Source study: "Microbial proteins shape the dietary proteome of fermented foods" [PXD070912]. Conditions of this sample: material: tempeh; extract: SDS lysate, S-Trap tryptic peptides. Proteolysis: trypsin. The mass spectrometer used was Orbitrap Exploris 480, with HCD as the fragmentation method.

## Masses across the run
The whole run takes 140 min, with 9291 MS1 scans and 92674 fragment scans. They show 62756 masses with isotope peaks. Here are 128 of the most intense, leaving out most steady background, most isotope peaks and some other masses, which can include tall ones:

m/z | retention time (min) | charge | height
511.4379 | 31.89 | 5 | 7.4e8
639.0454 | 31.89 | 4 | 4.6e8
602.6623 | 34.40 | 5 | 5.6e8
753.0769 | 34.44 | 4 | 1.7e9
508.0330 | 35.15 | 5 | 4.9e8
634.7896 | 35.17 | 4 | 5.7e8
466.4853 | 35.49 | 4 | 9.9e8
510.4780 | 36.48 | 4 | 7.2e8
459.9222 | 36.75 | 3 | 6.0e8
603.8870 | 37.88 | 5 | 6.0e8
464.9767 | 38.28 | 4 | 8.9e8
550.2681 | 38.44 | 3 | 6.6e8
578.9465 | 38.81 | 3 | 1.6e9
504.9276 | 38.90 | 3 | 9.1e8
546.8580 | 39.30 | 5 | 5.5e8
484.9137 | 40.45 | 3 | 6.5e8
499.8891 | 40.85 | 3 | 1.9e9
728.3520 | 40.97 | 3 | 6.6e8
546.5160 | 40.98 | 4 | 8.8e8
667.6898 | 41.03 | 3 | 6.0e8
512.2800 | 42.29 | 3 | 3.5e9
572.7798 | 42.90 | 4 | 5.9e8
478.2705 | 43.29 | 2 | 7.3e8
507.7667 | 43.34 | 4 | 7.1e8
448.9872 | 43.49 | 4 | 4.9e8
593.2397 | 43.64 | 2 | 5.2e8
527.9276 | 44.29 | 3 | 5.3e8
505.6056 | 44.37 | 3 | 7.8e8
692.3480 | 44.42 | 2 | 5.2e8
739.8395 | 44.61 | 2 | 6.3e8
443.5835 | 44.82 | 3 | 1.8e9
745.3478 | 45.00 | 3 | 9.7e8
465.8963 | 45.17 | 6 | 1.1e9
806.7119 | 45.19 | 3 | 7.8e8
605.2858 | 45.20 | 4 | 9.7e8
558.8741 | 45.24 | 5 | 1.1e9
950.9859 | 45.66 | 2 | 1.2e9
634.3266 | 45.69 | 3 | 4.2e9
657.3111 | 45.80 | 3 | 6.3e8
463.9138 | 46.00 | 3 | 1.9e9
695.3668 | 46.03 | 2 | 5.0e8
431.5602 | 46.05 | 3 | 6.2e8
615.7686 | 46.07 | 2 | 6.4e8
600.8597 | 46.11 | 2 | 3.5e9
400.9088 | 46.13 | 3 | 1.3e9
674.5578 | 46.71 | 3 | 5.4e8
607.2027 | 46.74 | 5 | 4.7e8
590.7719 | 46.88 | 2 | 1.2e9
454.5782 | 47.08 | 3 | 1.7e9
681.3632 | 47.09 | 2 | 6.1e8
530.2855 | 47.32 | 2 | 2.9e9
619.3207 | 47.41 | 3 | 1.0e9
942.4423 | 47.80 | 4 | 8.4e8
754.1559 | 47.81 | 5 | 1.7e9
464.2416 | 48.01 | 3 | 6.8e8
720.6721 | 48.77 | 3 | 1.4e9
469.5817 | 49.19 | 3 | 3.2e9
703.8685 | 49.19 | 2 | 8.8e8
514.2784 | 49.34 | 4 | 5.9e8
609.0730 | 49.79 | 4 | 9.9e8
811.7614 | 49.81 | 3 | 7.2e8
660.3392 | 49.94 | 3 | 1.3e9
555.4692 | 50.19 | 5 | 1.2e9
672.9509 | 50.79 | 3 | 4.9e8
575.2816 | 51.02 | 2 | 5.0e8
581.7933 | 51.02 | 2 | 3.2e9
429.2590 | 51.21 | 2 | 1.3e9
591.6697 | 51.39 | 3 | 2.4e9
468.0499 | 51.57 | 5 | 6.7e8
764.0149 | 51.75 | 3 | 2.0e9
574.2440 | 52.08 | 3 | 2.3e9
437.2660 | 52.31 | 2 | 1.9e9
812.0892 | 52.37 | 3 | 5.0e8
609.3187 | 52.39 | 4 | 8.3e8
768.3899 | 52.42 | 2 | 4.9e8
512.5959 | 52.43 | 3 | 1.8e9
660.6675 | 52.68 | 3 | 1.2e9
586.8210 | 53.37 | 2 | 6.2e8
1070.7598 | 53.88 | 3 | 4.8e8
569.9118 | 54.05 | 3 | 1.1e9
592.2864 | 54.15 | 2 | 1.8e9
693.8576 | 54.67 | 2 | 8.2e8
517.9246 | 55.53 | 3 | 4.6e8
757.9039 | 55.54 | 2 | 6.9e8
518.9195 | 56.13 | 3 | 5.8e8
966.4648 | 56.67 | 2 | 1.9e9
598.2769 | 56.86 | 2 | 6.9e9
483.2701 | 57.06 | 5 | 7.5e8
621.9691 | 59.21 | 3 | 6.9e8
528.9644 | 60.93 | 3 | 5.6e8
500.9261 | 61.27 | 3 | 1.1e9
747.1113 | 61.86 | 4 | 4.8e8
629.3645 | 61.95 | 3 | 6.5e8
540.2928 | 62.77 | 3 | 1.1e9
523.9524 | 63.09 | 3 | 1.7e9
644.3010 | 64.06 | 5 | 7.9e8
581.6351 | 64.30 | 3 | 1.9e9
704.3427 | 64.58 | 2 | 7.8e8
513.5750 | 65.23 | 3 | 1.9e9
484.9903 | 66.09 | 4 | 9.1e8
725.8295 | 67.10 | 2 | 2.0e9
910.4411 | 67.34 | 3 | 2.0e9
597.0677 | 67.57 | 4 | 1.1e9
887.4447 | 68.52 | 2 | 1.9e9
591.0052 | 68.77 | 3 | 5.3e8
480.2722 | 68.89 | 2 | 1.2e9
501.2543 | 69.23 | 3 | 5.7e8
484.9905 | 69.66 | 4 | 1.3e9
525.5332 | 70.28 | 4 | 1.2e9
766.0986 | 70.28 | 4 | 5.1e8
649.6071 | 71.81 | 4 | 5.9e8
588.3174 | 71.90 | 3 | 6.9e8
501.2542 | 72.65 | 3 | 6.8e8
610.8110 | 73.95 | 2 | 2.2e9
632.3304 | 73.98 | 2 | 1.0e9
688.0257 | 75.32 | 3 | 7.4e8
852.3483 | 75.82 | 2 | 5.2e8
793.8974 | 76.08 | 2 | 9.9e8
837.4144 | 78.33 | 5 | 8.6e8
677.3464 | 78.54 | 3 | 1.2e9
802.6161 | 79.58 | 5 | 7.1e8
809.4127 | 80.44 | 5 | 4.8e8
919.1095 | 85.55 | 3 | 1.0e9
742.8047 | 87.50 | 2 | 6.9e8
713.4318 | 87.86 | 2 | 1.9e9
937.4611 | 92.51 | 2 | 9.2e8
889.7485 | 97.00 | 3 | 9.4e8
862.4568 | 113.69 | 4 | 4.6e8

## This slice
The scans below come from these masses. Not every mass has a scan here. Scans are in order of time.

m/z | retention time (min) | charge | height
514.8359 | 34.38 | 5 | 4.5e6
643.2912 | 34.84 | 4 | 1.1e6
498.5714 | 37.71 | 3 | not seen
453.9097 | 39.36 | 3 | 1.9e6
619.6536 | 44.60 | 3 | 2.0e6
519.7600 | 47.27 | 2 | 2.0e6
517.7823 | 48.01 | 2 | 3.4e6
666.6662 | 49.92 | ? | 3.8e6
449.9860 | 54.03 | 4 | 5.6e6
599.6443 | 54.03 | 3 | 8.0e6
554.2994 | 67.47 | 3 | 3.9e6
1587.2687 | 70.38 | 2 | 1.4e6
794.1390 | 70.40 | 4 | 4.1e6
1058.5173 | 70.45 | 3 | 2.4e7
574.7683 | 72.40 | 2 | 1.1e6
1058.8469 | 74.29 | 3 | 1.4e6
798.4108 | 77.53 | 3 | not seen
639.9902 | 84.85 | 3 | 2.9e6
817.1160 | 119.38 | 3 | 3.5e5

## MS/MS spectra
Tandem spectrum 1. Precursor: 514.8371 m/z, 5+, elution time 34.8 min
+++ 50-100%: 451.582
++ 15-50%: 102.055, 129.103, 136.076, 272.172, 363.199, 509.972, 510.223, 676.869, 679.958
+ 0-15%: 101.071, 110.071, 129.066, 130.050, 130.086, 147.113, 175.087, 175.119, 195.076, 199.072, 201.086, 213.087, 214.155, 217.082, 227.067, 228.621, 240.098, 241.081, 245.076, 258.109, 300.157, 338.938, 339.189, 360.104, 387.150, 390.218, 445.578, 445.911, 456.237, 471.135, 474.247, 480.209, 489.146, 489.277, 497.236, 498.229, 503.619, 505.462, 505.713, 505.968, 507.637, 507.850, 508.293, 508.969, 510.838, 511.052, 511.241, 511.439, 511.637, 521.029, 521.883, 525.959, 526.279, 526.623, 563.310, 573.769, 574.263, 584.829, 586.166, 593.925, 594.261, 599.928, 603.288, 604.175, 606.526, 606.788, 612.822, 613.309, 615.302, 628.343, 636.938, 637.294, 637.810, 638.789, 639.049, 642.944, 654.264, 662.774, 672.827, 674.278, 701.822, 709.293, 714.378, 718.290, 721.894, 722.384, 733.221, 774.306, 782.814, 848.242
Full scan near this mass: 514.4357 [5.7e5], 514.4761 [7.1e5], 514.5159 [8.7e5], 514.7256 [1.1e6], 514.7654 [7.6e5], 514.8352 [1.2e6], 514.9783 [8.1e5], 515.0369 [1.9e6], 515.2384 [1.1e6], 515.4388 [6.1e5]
Identified fragments:
  451.582 y12+++
  676.869 y12++
  102.055 a1
  129.103 y1-H2O
  110.071 immonium H
  101.071 immonium Q
  628.343 y11++
  245.076 b2
  584.829 y10++
  489.277 y13+++
  147.113 y1
  848.242 b7
  227.067 b2-H2O
  217.082 a2
  604.175 b5
  586.166 b5-H2O
  390.218 y10+++
  360.104 DED internal
  489.146 b4
  130.086 y1-NH3
  471.135 b4-H2O
  733.221 b6
Possible sequences:
  EDEDDEDEQIPSHPPRRPSHGK (90%)

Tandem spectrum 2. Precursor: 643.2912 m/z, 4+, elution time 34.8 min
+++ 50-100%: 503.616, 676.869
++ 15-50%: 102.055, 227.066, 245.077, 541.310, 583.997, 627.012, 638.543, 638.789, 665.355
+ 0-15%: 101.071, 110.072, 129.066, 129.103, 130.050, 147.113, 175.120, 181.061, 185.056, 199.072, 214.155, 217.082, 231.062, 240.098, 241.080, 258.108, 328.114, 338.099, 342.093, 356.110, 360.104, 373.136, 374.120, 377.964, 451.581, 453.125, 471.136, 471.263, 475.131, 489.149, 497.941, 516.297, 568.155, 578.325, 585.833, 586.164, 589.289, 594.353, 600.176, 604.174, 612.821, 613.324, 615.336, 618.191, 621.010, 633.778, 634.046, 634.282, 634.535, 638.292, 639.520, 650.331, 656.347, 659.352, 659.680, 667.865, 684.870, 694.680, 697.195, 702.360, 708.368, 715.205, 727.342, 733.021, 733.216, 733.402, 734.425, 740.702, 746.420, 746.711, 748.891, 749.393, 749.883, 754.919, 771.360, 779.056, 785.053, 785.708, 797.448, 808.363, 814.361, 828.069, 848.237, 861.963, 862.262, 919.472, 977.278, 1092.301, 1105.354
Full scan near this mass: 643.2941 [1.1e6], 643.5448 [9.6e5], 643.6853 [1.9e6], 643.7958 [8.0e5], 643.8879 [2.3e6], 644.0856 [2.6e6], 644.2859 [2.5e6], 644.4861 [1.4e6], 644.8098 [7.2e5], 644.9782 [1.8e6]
Same neutral mass as scan 1, at another charge and at about the same time. Shared peaks include that scan's b2, b4, b5, b6, b7, y1, y12++ and y12+++.
Identified fragments:
  676.869 y12++
  102.055 a1
  245.077 b2
  638.789 p-H2O++++
  227.066 b2-H2O
  217.082 a2
  733.402 y13++
  471.136 b4-H2O
  451.581 y12+++
  356.110 b3-H2O
  360.104 DED internal
  129.103 y1-H2O
  101.071 immonium Q
  489.149 b4
  613.324 y16+++
  733.216 b6
  373.136 DEQ internal
  797.448 y14++
  586.164 b5-H2O
  715.205 b6-H2O
  604.174 b5
  667.865 y12-H2O++
  733.021 y19+++
  342.093 DED-H2O internal
  374.120 b3
  848.237 b7
  977.278 b8
  110.072 immonium H
  814.361 y21+++
  516.297 y9++
  475.131 DEDD internal
  919.472 y16++
  1105.354 b9
  694.680 y18+++
  147.113 y1
  861.963 y15++
Possible sequences:
  EDEDDEDEQIPSHPPRRPSHGK (99%)

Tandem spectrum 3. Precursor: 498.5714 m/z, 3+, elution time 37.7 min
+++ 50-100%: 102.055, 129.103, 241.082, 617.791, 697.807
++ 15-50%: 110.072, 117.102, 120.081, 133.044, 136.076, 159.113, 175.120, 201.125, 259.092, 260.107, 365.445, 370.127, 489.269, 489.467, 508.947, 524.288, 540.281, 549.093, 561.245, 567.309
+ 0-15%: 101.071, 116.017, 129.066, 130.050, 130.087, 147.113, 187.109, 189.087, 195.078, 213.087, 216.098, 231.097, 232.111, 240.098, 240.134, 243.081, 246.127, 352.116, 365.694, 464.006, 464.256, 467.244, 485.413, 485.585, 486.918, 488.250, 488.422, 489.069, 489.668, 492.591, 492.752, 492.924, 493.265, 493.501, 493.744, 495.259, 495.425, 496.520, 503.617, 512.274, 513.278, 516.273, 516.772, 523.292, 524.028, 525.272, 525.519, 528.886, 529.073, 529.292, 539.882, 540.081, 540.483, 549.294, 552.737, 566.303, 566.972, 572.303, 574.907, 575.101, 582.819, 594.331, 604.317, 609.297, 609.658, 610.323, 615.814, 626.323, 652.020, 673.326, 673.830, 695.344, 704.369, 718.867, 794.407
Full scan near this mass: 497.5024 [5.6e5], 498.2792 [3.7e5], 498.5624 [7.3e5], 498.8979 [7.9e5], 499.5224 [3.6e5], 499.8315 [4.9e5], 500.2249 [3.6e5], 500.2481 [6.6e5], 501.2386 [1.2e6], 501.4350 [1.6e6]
Identified fragments: no assignments
Possible sequences: no peptide assigned

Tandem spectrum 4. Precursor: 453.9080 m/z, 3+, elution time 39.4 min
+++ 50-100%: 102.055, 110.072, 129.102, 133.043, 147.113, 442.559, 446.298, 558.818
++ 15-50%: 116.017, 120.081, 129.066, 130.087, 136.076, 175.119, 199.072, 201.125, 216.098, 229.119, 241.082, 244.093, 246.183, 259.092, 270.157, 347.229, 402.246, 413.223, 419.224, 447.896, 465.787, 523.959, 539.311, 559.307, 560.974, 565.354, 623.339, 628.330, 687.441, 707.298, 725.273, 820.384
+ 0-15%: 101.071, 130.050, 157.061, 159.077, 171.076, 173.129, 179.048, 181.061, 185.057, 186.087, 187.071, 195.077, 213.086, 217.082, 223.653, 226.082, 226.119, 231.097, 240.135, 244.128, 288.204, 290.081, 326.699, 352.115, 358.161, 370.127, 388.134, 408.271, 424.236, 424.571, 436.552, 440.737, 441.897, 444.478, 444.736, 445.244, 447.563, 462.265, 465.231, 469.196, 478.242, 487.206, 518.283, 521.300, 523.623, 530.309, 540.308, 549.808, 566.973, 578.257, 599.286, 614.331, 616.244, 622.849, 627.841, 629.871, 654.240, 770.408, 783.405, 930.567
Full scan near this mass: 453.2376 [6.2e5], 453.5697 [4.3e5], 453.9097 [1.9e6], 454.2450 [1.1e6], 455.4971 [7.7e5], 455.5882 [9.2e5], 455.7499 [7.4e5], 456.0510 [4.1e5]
Identified fragments:
  102.055 immonium E
  129.102 y1-H2O
  558.818 y11++
  446.298 y4
  147.113 y1
  216.098 a2
  347.229 y3
  687.441 y7
  130.087 y1-NH3
  244.093 b2
  465.787 y9++
  623.339 y12++
  246.183 y2
  226.082 b2-H2O
  614.331 y12-H2O++
  408.271 y8++
  521.300 y10-H2O++
  530.309 y10++
  223.653 y4++
  549.808 y11-H2O++
  930.567 y9
Possible sequences:
  NEGEDKGAIVTVK (99%)

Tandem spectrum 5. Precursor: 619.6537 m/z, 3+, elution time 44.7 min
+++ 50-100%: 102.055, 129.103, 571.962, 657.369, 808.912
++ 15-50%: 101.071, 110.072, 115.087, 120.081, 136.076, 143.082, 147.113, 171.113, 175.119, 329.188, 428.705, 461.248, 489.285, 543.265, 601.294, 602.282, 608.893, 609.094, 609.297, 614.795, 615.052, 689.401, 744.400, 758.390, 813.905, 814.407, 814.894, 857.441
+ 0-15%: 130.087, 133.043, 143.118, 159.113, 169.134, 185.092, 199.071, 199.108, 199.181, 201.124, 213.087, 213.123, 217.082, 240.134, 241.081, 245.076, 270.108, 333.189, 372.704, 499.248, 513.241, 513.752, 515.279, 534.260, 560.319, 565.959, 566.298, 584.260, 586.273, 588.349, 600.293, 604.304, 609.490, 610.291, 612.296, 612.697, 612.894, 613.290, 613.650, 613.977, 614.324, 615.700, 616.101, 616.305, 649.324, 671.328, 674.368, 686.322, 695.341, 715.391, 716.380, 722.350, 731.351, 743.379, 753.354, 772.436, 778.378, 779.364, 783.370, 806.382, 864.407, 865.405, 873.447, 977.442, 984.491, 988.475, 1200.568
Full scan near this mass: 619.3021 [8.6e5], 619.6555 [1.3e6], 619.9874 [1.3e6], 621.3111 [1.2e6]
Identified fragments:
  657.369 y6
  102.055 immonium E
  329.188 y6++
  744.400 y7
  461.248 y4
  175.119 y1
  101.071 immonium Q
  543.265 y10++
  814.407 y16++
  428.705 y8-NH3++
  988.475 y9
  613.290 y12-H2O++
  560.319 y5
  333.189 y3
  613.977 p-NH3+++
  715.391 b7
  873.447 y8
  649.324 b13++
  372.704 y7++
  613.650 p-H2O+++
  515.279 b5
  1200.568 b12
  270.108 GPD internal
  213.123 b2-NH3
  984.491 b10
  534.260 y10-H2O++
Possible sequences:
  TKAVDVTGPDESPVQGTR (99%)

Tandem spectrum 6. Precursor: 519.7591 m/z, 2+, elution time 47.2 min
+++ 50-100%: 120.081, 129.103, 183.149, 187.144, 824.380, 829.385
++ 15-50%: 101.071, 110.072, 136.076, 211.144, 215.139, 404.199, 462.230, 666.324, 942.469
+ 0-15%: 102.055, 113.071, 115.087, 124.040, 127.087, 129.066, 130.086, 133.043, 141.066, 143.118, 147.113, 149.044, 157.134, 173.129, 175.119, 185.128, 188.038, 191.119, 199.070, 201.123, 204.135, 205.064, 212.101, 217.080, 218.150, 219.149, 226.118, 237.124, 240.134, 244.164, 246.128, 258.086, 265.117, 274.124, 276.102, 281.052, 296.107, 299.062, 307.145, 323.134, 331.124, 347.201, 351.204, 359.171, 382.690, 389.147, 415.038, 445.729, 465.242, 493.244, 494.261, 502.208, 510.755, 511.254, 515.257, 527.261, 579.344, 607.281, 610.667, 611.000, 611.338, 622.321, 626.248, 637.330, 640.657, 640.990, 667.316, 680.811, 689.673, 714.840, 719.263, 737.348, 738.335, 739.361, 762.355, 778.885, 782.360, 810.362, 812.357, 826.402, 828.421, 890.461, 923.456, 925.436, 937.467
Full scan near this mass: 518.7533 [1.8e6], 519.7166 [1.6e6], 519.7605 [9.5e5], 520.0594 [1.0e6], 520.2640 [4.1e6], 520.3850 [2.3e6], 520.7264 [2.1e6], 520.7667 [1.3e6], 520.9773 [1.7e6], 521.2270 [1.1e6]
Identified fragments:
  187.144 a2
  120.081 immonium F
  824.380 y7
  129.103 y1-H2O
  215.139 b2
  101.071 immonium Q
  147.113 y1
  102.055 immonium E
  130.086 y1-NH3
  622.321 y5
  737.348 y6
  494.261 y4
  218.150 y2
  937.467 y8
  510.755 p-H2O++
  331.124 SDQ internal
  201.123 y2-NH3
Possible sequences:
  TLSDQFEAK (95%)

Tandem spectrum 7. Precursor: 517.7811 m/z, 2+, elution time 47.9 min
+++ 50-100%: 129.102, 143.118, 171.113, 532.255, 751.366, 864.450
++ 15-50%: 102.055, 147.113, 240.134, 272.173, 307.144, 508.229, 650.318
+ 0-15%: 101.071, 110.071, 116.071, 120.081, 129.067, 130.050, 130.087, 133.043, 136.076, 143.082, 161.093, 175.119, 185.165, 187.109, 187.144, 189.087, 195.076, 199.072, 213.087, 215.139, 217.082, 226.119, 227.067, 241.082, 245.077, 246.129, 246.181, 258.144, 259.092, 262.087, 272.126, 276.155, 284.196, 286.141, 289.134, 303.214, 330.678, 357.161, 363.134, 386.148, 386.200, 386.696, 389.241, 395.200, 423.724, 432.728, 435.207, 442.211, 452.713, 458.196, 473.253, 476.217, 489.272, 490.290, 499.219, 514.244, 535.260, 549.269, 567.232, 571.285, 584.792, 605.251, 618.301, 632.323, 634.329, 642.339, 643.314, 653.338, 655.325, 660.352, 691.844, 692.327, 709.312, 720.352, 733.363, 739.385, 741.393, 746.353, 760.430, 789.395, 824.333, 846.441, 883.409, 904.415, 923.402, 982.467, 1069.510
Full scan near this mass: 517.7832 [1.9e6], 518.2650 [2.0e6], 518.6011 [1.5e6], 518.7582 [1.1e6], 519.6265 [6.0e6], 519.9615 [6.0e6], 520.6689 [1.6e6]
Identified fragments:
  143.118 a2
  864.450 y7
  751.366 y6
  129.102 y1-H2O
  171.113 b2
  650.318 y5
  102.055 immonium E
  147.113 y1
  130.087 y1-NH3
  215.139 IT internal
  432.728 y7++
  187.144 IT-CO internal
  490.290 y4
  133.043 immonium C(cam)
  258.144 y2-H2O
  846.441 y7-H2O
  476.217 ITC[Carbamidomethyl]T internal
  423.724 y7-H2O++
  389.241 y3
  276.155 y2
  284.196 b3
  733.363 y6-H2O
  741.393 b7-H2O
  363.134 TC[Carbamidomethyl]T internal
  262.087 TC[Carbamidomethyl] internal
Possible sequences:
  AVITC[Carbamidomethyl]TLEK (99%)

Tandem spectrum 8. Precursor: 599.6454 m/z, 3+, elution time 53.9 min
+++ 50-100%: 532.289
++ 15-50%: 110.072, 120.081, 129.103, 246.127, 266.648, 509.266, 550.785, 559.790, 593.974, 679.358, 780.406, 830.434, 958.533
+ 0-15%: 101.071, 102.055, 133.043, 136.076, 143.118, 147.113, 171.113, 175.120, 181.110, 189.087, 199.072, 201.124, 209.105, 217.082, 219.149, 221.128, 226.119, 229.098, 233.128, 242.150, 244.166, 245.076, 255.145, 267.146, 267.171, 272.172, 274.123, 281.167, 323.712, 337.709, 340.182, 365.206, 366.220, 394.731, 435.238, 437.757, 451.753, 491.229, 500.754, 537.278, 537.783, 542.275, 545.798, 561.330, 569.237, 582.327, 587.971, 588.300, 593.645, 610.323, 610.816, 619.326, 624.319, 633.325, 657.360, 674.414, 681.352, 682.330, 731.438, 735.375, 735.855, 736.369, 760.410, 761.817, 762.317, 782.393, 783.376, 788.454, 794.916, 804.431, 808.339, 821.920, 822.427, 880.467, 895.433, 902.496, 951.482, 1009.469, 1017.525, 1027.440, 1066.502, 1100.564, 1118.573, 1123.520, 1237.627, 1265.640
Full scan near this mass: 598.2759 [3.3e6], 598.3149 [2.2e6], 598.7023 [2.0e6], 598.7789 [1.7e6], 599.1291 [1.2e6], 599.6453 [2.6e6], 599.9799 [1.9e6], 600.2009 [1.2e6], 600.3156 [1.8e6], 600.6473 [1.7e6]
Identified fragments:
  532.289 y4
  509.266 b10++
  120.081 immonium F
  110.072 immonium H
  679.358 y5
  593.974 p-NH3+++
  559.790 b11++
  780.406 y6
  550.785 b11-H2O++
  266.648 y4++
  830.434 y15++
  272.172 y2
  451.753 b9++
  143.118 LG-CO internal
  136.076 immonium Y
  895.433 y7
  593.645 p-H2O+++
  1017.525 b10
  633.325 b12++
  255.145 y2-NH3
  788.454 b8
  337.709 b6++
  1100.564 b11-H2O
  794.916 y14++
  674.414 b6
  217.082 DT internal
  1123.520 y10
  175.120 y1
  435.238 y3
  624.319 b12-H2O++
  1118.573 b11
  561.330 b5
  366.220 b7++
  394.731 b8++
  209.105 b2
  281.167 b5++
  340.182 y5++
  731.438 b7
  902.496 b9
  1265.640 b12
  189.087 DT-CO internal
  365.206 b3
  199.072 DT-H2O internal
  500.754 b10-NH3++
  171.113 LG internal
  822.427 y15-NH3++ isotope
  1009.469 y8
  181.110 a2
  821.920 y15-NH3++
  1066.502 y9
Possible sequences:
  HARPVLGGNDTFPYPR (99%)

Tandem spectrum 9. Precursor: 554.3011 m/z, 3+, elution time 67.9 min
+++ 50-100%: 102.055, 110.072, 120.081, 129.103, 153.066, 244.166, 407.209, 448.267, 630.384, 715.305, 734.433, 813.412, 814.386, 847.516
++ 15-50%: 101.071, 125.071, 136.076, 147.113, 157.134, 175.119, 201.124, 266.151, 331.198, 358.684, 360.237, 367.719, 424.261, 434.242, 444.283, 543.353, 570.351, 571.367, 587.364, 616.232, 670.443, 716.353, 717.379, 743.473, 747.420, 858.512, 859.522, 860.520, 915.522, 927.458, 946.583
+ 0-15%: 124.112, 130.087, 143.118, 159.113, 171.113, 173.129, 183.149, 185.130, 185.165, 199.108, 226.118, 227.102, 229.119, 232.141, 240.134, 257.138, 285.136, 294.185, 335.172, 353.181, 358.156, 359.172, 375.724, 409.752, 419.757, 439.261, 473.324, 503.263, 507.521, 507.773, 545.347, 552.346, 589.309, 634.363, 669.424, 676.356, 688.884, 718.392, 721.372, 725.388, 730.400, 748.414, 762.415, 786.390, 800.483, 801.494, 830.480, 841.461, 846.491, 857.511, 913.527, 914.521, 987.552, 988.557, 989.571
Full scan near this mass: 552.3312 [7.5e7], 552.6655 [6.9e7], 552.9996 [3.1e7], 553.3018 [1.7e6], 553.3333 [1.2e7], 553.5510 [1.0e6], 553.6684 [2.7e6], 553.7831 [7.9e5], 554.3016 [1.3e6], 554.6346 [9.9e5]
Identified fragments:
  120.081 immonium F
  734.433 y6
  715.305 b6
  110.072 immonium H
  102.055 immonium E
  847.516 y7
  587.364 y5
  616.232 b5
  367.719 y6++
  946.583 y8
  927.458 b8
  360.237 y3
  424.261 y7++
  175.119 y1
  285.136 b2
  473.324 y4
  257.138 a2
  232.141 y2
  762.415 y13++
  688.884 y12++
  294.185 y5++
  358.156 b6++
Possible sequences:
  HFDSEVVLFNIKGR (99%)

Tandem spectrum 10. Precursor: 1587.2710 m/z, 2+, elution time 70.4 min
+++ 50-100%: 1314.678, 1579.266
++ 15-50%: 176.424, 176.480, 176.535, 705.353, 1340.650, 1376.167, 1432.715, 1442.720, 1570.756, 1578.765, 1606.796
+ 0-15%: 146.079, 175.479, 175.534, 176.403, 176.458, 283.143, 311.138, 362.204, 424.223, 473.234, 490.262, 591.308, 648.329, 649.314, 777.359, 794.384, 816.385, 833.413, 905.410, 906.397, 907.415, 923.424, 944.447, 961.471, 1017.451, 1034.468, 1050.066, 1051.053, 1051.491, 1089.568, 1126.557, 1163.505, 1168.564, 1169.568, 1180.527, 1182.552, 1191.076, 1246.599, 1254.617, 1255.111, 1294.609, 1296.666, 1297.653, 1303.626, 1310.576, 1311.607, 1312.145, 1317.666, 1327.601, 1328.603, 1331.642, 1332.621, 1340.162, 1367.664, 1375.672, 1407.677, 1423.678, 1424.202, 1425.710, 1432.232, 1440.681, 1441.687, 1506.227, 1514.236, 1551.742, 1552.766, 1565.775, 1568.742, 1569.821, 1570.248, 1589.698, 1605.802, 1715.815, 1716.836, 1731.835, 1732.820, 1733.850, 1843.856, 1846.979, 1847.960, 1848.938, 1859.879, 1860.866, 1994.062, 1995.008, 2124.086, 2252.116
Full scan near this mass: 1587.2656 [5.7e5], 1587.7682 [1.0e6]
Identified fragments:
  1579.266 p-NH3++ isotope
  1314.678 y12
  1578.765 p-NH3++
  705.353 y7
  1606.796 y14 isotope
  1442.720 y13
  1733.850 y15
  1425.710 y13-NH3
  961.471 y9
  1605.802 y14
  362.204 y3
  833.413 y8
  1441.687 b25-NH3++
  1089.568 y10
  648.329 y6
  1180.527 b10
  1297.653 y12-NH3
  1255.111 b21-NH3++
  490.262 y4
  923.424 b8
  1328.603 b11 isotope
  944.447 y9-NH3
  1327.601 b11
  311.138 b2
  816.385 y8-NH3
  1440.681 b12
  1716.836 y15-NH3
  1859.879 b15
  1568.742 b13
  424.223 b3
  1731.835 b14
  591.308 y5
  1163.505 b10-NH3
  1051.491 b9
  777.359 b7-NH3
  794.384 b7
  1296.666 y12-H2O
  1375.672 y24++
  1310.576 b11-NH3
  906.397 b8-NH3
  1423.678 b12-NH3
  283.143 a2
  1340.162 y23++
  1551.742 b13-NH3
  1034.468 b9-NH3
  1331.642 y23-NH3++
  1514.236 b26++
  905.410 b8-H2O
  473.234 y4-NH3
  1254.617 y21++
Possible sequences:
  FYLAGNQEQEFLQYQPQKQQGGTQSQK (99%)

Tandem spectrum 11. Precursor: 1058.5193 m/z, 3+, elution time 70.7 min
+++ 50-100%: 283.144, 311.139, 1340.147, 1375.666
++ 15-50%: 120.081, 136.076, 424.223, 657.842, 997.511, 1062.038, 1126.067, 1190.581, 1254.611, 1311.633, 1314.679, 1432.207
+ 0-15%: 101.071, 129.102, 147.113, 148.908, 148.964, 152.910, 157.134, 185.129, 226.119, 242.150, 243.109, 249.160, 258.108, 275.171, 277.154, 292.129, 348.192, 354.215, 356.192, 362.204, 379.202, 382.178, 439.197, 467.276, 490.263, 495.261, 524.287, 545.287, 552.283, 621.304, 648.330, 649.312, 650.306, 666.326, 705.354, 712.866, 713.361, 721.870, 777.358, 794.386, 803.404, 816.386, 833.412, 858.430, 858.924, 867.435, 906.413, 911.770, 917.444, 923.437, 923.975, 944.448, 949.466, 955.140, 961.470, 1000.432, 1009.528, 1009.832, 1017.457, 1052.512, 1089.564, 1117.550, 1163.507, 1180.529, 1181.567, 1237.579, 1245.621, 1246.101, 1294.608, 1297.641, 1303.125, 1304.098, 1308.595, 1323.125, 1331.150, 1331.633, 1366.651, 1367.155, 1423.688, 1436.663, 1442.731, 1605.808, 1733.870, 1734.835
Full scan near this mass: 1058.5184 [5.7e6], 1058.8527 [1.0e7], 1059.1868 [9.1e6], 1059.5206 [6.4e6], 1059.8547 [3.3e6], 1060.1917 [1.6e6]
Same neutral mass as scan 10, in a different charge state and at about the same time. Shared peaks include scan 10's y10, y12, y13, y14, y15, y21++, y23++ and y24++.
Identified fragments:
  311.139 b2
  283.144 a2
  1340.147 y23++
  1375.666 y24++
  424.223 b3
  657.842 y12++
  1314.679 y12
  1190.581 y20++
  136.076 immonium Y
  120.081 immonium F
  1432.207 y25++
  1126.067 y19++
  1311.633 y22++
  1254.611 y21++
  1062.038 y18++
  997.511 y17++
  1331.633 y23-NH3++
  705.354 y7
  955.140 y25+++
  1367.155 y24-NH3++
  923.975 y16++
  867.435 y15++
  1246.101 y21-NH3++
  803.404 y14++
  495.261 b4
  1117.550 y19-NH3++
  713.361 y13-NH3++
  961.470 y9
  833.412 y8
  362.204 y3
  1423.688 y25-NH3++
  1181.567 y20-H2O++
  1442.731 y13
  858.924 y15-NH3++
  1089.564 y10
  348.192 YLA internal
  1605.808 y14
  277.154 YL internal
  721.870 y13++
  917.444 y24+++
  777.358 b7-NH3
  794.386 b7
  1303.125 y22-NH3++
  648.330 y6
  944.448 y9-NH3
  249.160 YL-CO internal
  712.866 y13-H2O++
  101.071 immonium Q
  185.129 LA internal
  1733.870 y15
  129.102 y1-H2O
  545.287 y10++
  1366.651 y24-H2O++
  524.287 a5
  552.283 b5
  354.215 PQK internal
  666.326 b6
  242.150 LQ internal
  243.109 NQ internal
  1180.529 b10
  1331.150 y23-H2O++
  147.113 y1
  1297.641 y12-NH3
  490.263 y4
  816.386 y8-NH3
  292.129 QY internal
  1052.512 p-H2O+++
  226.119 QP internal
  157.134 LA-CO internal
  275.171 y2
  258.108 QE internal
  356.192 LAGN internal
  858.430 y15-H2O++
  1163.507 b10-NH3
Possible sequences:
  FYLAGNQEQEFLQYQPQKQQGGTQSQK (99%)

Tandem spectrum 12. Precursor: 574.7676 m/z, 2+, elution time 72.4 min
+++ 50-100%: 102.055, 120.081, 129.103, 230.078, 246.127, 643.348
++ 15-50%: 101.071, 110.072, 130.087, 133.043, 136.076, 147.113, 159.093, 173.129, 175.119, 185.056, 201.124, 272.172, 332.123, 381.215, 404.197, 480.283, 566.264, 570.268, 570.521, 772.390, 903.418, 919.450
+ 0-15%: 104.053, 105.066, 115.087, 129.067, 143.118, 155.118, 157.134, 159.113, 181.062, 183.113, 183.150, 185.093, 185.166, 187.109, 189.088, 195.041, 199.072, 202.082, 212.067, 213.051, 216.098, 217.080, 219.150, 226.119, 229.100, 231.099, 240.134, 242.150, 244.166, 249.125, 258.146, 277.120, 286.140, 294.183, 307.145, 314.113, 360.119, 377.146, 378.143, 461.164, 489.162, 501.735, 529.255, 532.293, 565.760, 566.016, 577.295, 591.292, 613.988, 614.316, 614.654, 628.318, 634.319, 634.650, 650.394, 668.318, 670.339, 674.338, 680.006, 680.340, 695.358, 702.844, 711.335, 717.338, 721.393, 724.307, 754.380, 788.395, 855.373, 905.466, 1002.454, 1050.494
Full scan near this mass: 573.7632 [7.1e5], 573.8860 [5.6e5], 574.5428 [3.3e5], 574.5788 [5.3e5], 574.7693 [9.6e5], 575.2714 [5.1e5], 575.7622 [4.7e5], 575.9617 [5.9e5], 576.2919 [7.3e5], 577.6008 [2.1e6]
Identified fragments:
  129.103 y1-H2O
  120.081 immonium F
  643.348 y5
  230.078 b2
  102.055 immonium E
  136.076 immonium Y
  381.215 y3
  147.113 y1
  772.390 y6
  130.087 y1-NH3
  480.283 y4
  202.082 a2
  565.760 p-H2O++
  754.380 y6-H2O
  213.051 b2-NH3
  294.183 y2
  212.067 b2-H2O
  489.162 b4-NH3
  360.119 b3-NH3
  377.146 b3
Possible sequences:
  DNFEYVSFK (99%)

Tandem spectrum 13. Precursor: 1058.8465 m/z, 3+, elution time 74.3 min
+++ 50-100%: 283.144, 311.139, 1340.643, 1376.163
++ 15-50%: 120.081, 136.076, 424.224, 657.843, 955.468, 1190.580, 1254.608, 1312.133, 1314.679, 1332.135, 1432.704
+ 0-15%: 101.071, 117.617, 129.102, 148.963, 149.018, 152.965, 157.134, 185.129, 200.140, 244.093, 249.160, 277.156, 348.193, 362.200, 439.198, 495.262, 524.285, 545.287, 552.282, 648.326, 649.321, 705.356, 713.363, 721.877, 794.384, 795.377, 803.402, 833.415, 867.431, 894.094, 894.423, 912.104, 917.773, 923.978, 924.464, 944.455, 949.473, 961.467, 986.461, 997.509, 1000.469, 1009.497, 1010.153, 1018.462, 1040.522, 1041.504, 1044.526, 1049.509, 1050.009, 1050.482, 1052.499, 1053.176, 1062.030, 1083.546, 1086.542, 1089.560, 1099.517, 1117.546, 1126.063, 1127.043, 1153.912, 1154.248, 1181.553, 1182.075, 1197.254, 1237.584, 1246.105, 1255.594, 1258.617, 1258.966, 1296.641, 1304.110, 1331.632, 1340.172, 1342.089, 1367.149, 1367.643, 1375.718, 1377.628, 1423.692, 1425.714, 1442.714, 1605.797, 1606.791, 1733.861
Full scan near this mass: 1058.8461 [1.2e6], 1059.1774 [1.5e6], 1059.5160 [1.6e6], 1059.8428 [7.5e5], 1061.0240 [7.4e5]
Against scan 11, the neutral mass is about 0.98 Da heavier. The peaks in common include scan 11's y15, y15++, y16++, y17++, y18++, y19++, y20++ and y21++. Moved by the same mass, divided by the ion's charge: scan 11's b7 to 795.377, y22++ to 1312.133, y23++ to 1340.643, y24++ to 1376.163, y24+++ to 917.773.
Identified fragments:
  311.139 b2
  1340.643 y23++
  1376.163 y24++
  283.144 a2
  424.224 b3
  1432.704 y25++
  1312.133 y22++
  1190.580 y20++
  1314.679 y12
  657.843 y12++
  136.076 immonium Y
  120.081 immonium F
  1254.608 y21++
  1332.135 y23-NH3++
  955.468 y25+++
  997.509 y17++
  1367.643 y24-NH3++
  1126.063 y19++
  1255.594 b21-NH3++
  1062.030 y18++
  803.402 y14++
  705.356 y7
  867.431 y15++
  1246.105 y21-NH3++
  495.262 b4
  129.102 y1-H2O
  923.978 y16++
  917.773 y24+++
  713.363 y13-NH3++
  1182.075 y20-NH3++
  961.467 y9
  1331.632 y23-H2O++
  1117.546 y19-NH3++
  101.071 immonium Q
  1367.149 y24-H2O++
  833.415 y8
  249.160 YL-CO internal
  277.156 YL internal
  362.200 y3
  1442.714 y13
  1089.560 y10
  795.377 b7
  1606.791 y14 isotope
  1425.714 y13-NH3
  944.455 y9-NH3
  721.877 y13++
  348.193 YLA internal
  648.326 y6
  157.134 LA-CO internal
  185.129 LA internal
  524.285 a5
  552.282 b5
  1605.797 y14
  1423.692 y25-H2O++
  1053.176 p-NH3+++
  649.321 y12-NH3++
  545.287 y10++
  244.093 N[Deamidated]Q internal
  1733.861 y15
Possible sequences:
  FYLAGN[Deamidated]QEQEFLQYQPQKQQGGTQSQK (95%)

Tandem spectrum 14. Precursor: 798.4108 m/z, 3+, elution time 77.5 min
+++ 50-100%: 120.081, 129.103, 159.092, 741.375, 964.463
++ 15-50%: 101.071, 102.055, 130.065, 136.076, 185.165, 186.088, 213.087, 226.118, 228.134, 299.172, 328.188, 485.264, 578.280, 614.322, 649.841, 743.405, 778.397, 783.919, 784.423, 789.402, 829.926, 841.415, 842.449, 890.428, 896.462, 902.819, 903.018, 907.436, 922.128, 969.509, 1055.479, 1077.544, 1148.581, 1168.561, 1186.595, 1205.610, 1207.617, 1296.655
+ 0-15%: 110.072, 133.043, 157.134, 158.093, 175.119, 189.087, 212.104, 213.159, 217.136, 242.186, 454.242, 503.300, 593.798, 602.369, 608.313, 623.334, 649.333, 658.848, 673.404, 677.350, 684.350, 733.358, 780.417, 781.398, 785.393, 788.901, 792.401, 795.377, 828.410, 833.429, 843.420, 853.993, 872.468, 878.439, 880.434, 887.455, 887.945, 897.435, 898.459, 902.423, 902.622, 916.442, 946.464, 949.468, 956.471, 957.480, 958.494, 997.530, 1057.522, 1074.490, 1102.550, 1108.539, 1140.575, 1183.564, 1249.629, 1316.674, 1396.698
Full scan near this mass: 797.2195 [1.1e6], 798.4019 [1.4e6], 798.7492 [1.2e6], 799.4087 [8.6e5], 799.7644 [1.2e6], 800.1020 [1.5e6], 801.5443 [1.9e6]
Identified fragments:
  964.463 y10
  129.103 y1-H2O
  120.081 immonium F
  1077.544 y11
  102.055 immonium E
  907.436 y9
  1148.581 y12
  778.397 y8
  101.071 immonium Q
  578.280 y6
  649.841 b13-H2O++
  226.118 b2
  614.322 b12-H2O++
  677.350 y7
  1249.629 y13
  792.401 p-H2O+++
  898.459 b9
  997.530 b10
  658.848 b13++
  1396.698 y14
  946.464 y10-H2O
  785.393 b8
  623.334 b12++
  1316.674 b13
Possible sequences:
  PQKEGTGSIVFTAIGETVSSAGEK (99%)

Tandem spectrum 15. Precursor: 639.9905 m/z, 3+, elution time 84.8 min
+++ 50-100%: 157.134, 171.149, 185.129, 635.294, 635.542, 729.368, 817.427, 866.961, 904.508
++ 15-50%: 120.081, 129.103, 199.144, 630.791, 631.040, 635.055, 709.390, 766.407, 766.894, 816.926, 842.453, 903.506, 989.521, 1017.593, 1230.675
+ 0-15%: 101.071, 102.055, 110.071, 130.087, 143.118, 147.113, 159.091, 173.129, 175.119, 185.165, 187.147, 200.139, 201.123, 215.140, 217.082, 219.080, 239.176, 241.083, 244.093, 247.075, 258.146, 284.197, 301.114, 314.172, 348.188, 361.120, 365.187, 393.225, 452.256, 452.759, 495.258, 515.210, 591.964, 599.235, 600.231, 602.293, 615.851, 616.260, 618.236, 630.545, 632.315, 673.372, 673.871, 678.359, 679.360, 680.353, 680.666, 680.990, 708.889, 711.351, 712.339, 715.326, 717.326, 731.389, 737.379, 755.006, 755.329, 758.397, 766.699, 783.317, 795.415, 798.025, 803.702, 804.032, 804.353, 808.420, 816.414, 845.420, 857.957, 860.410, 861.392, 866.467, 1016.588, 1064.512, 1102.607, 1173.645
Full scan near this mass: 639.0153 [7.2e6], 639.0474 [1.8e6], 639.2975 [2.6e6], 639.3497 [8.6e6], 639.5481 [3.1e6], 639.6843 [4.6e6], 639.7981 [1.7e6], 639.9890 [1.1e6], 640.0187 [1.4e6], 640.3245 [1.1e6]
Identified fragments:
  171.149 a2
  729.368 y6
  129.103 y1-H2O
  199.144 b2
  989.521 y8
  120.081 immonium F
  842.453 y7
  1230.675 y11
  314.172 b3
  1102.607 y9
  102.055 immonium E
  495.258 y4
  860.410 y15++
  147.113 y1
  680.353 y12++
  632.315 y5
  130.087 y1-NH3
  301.114 NEG internal
  110.071 immonium H
  712.339 y6-NH3
  737.379 y13++
  365.187 y6++
  1173.645 y10
  348.188 y3
  361.120 DMN internal
Possible sequences:
  VVDMNEGALFLPHFNSK (99%)

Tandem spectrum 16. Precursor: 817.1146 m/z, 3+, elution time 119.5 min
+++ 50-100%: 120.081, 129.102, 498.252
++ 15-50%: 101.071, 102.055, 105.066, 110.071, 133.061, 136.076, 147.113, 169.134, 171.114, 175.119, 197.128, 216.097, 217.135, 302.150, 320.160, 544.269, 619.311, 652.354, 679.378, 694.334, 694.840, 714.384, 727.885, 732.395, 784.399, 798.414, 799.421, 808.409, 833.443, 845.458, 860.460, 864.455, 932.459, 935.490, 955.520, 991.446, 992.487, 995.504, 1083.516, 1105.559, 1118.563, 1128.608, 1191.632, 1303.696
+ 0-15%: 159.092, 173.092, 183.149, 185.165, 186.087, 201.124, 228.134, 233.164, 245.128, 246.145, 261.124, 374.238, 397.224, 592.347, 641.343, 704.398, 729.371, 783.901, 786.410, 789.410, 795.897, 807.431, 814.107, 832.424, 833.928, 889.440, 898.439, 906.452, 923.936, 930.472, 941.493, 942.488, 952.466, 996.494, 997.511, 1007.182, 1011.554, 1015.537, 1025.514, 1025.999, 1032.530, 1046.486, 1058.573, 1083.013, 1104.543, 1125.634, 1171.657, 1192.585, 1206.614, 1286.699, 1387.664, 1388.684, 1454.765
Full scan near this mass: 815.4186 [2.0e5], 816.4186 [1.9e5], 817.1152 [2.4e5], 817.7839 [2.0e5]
Identified fragments:
  120.081 immonium F
  133.061 y1
  732.395 b7
  101.071 immonium Q
  1303.696 y13
  864.455 y8
  102.055 immonium E
  302.150 b3-H2O
  652.354 y13++
  714.384 b7-H2O
  619.311 b6
  679.378 y6
  544.269 b5-H2O
  935.490 y9
  320.160 b3
  1128.608 b11-H2O
  186.087 GAG internal
  246.145 y2
  807.431 y7
  228.134 y2-H2O
  789.410 y7-H2O
  592.347 y5
  374.238 y3
  704.398 a7
  1015.537 b10-H2O
  173.092 b2
Possible sequences:
  ATFLEGIITSLPTLGAGQSAFKIN (99%)

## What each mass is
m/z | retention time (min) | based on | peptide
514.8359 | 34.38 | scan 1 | EDEDDEDEQIPSHPPRRPSHGK
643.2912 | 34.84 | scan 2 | EDEDDEDEQIPSHPPRRPSHGK
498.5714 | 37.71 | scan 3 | unknown
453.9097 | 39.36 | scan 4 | NEGEDKGAIVTVK
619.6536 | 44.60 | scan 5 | TKAVDVTGPDESPVQGTR
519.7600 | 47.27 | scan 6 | TLSDQFEAK
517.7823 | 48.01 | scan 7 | AVITC[Carbamidomethyl]TLEK
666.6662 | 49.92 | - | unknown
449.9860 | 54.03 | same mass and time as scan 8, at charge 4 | HARPVLGGNDTFPYPR
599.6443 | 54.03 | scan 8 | HARPVLGGNDTFPYPR
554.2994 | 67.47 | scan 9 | HFDSEVVLFNIKGR
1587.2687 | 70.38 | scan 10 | FYLAGNQEQEFLQYQPQKQQGGTQSQK
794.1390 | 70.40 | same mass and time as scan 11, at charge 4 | FYLAGNQEQEFLQYQPQKQQGGTQSQK
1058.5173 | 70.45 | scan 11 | FYLAGNQEQEFLQYQPQKQQGGTQSQK
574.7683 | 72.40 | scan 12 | DNFEYVSFK
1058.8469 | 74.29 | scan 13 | FYLAGN[Deamidated]QEQEFLQYQPQKQQGGTQSQK
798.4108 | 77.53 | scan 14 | PQKEGTGSIVFTAIGETVSSAGEK
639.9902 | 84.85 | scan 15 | VVDMNEGALFLPHFNSK
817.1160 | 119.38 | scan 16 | ATFLEGIITSLPTLGAGQSAFKIN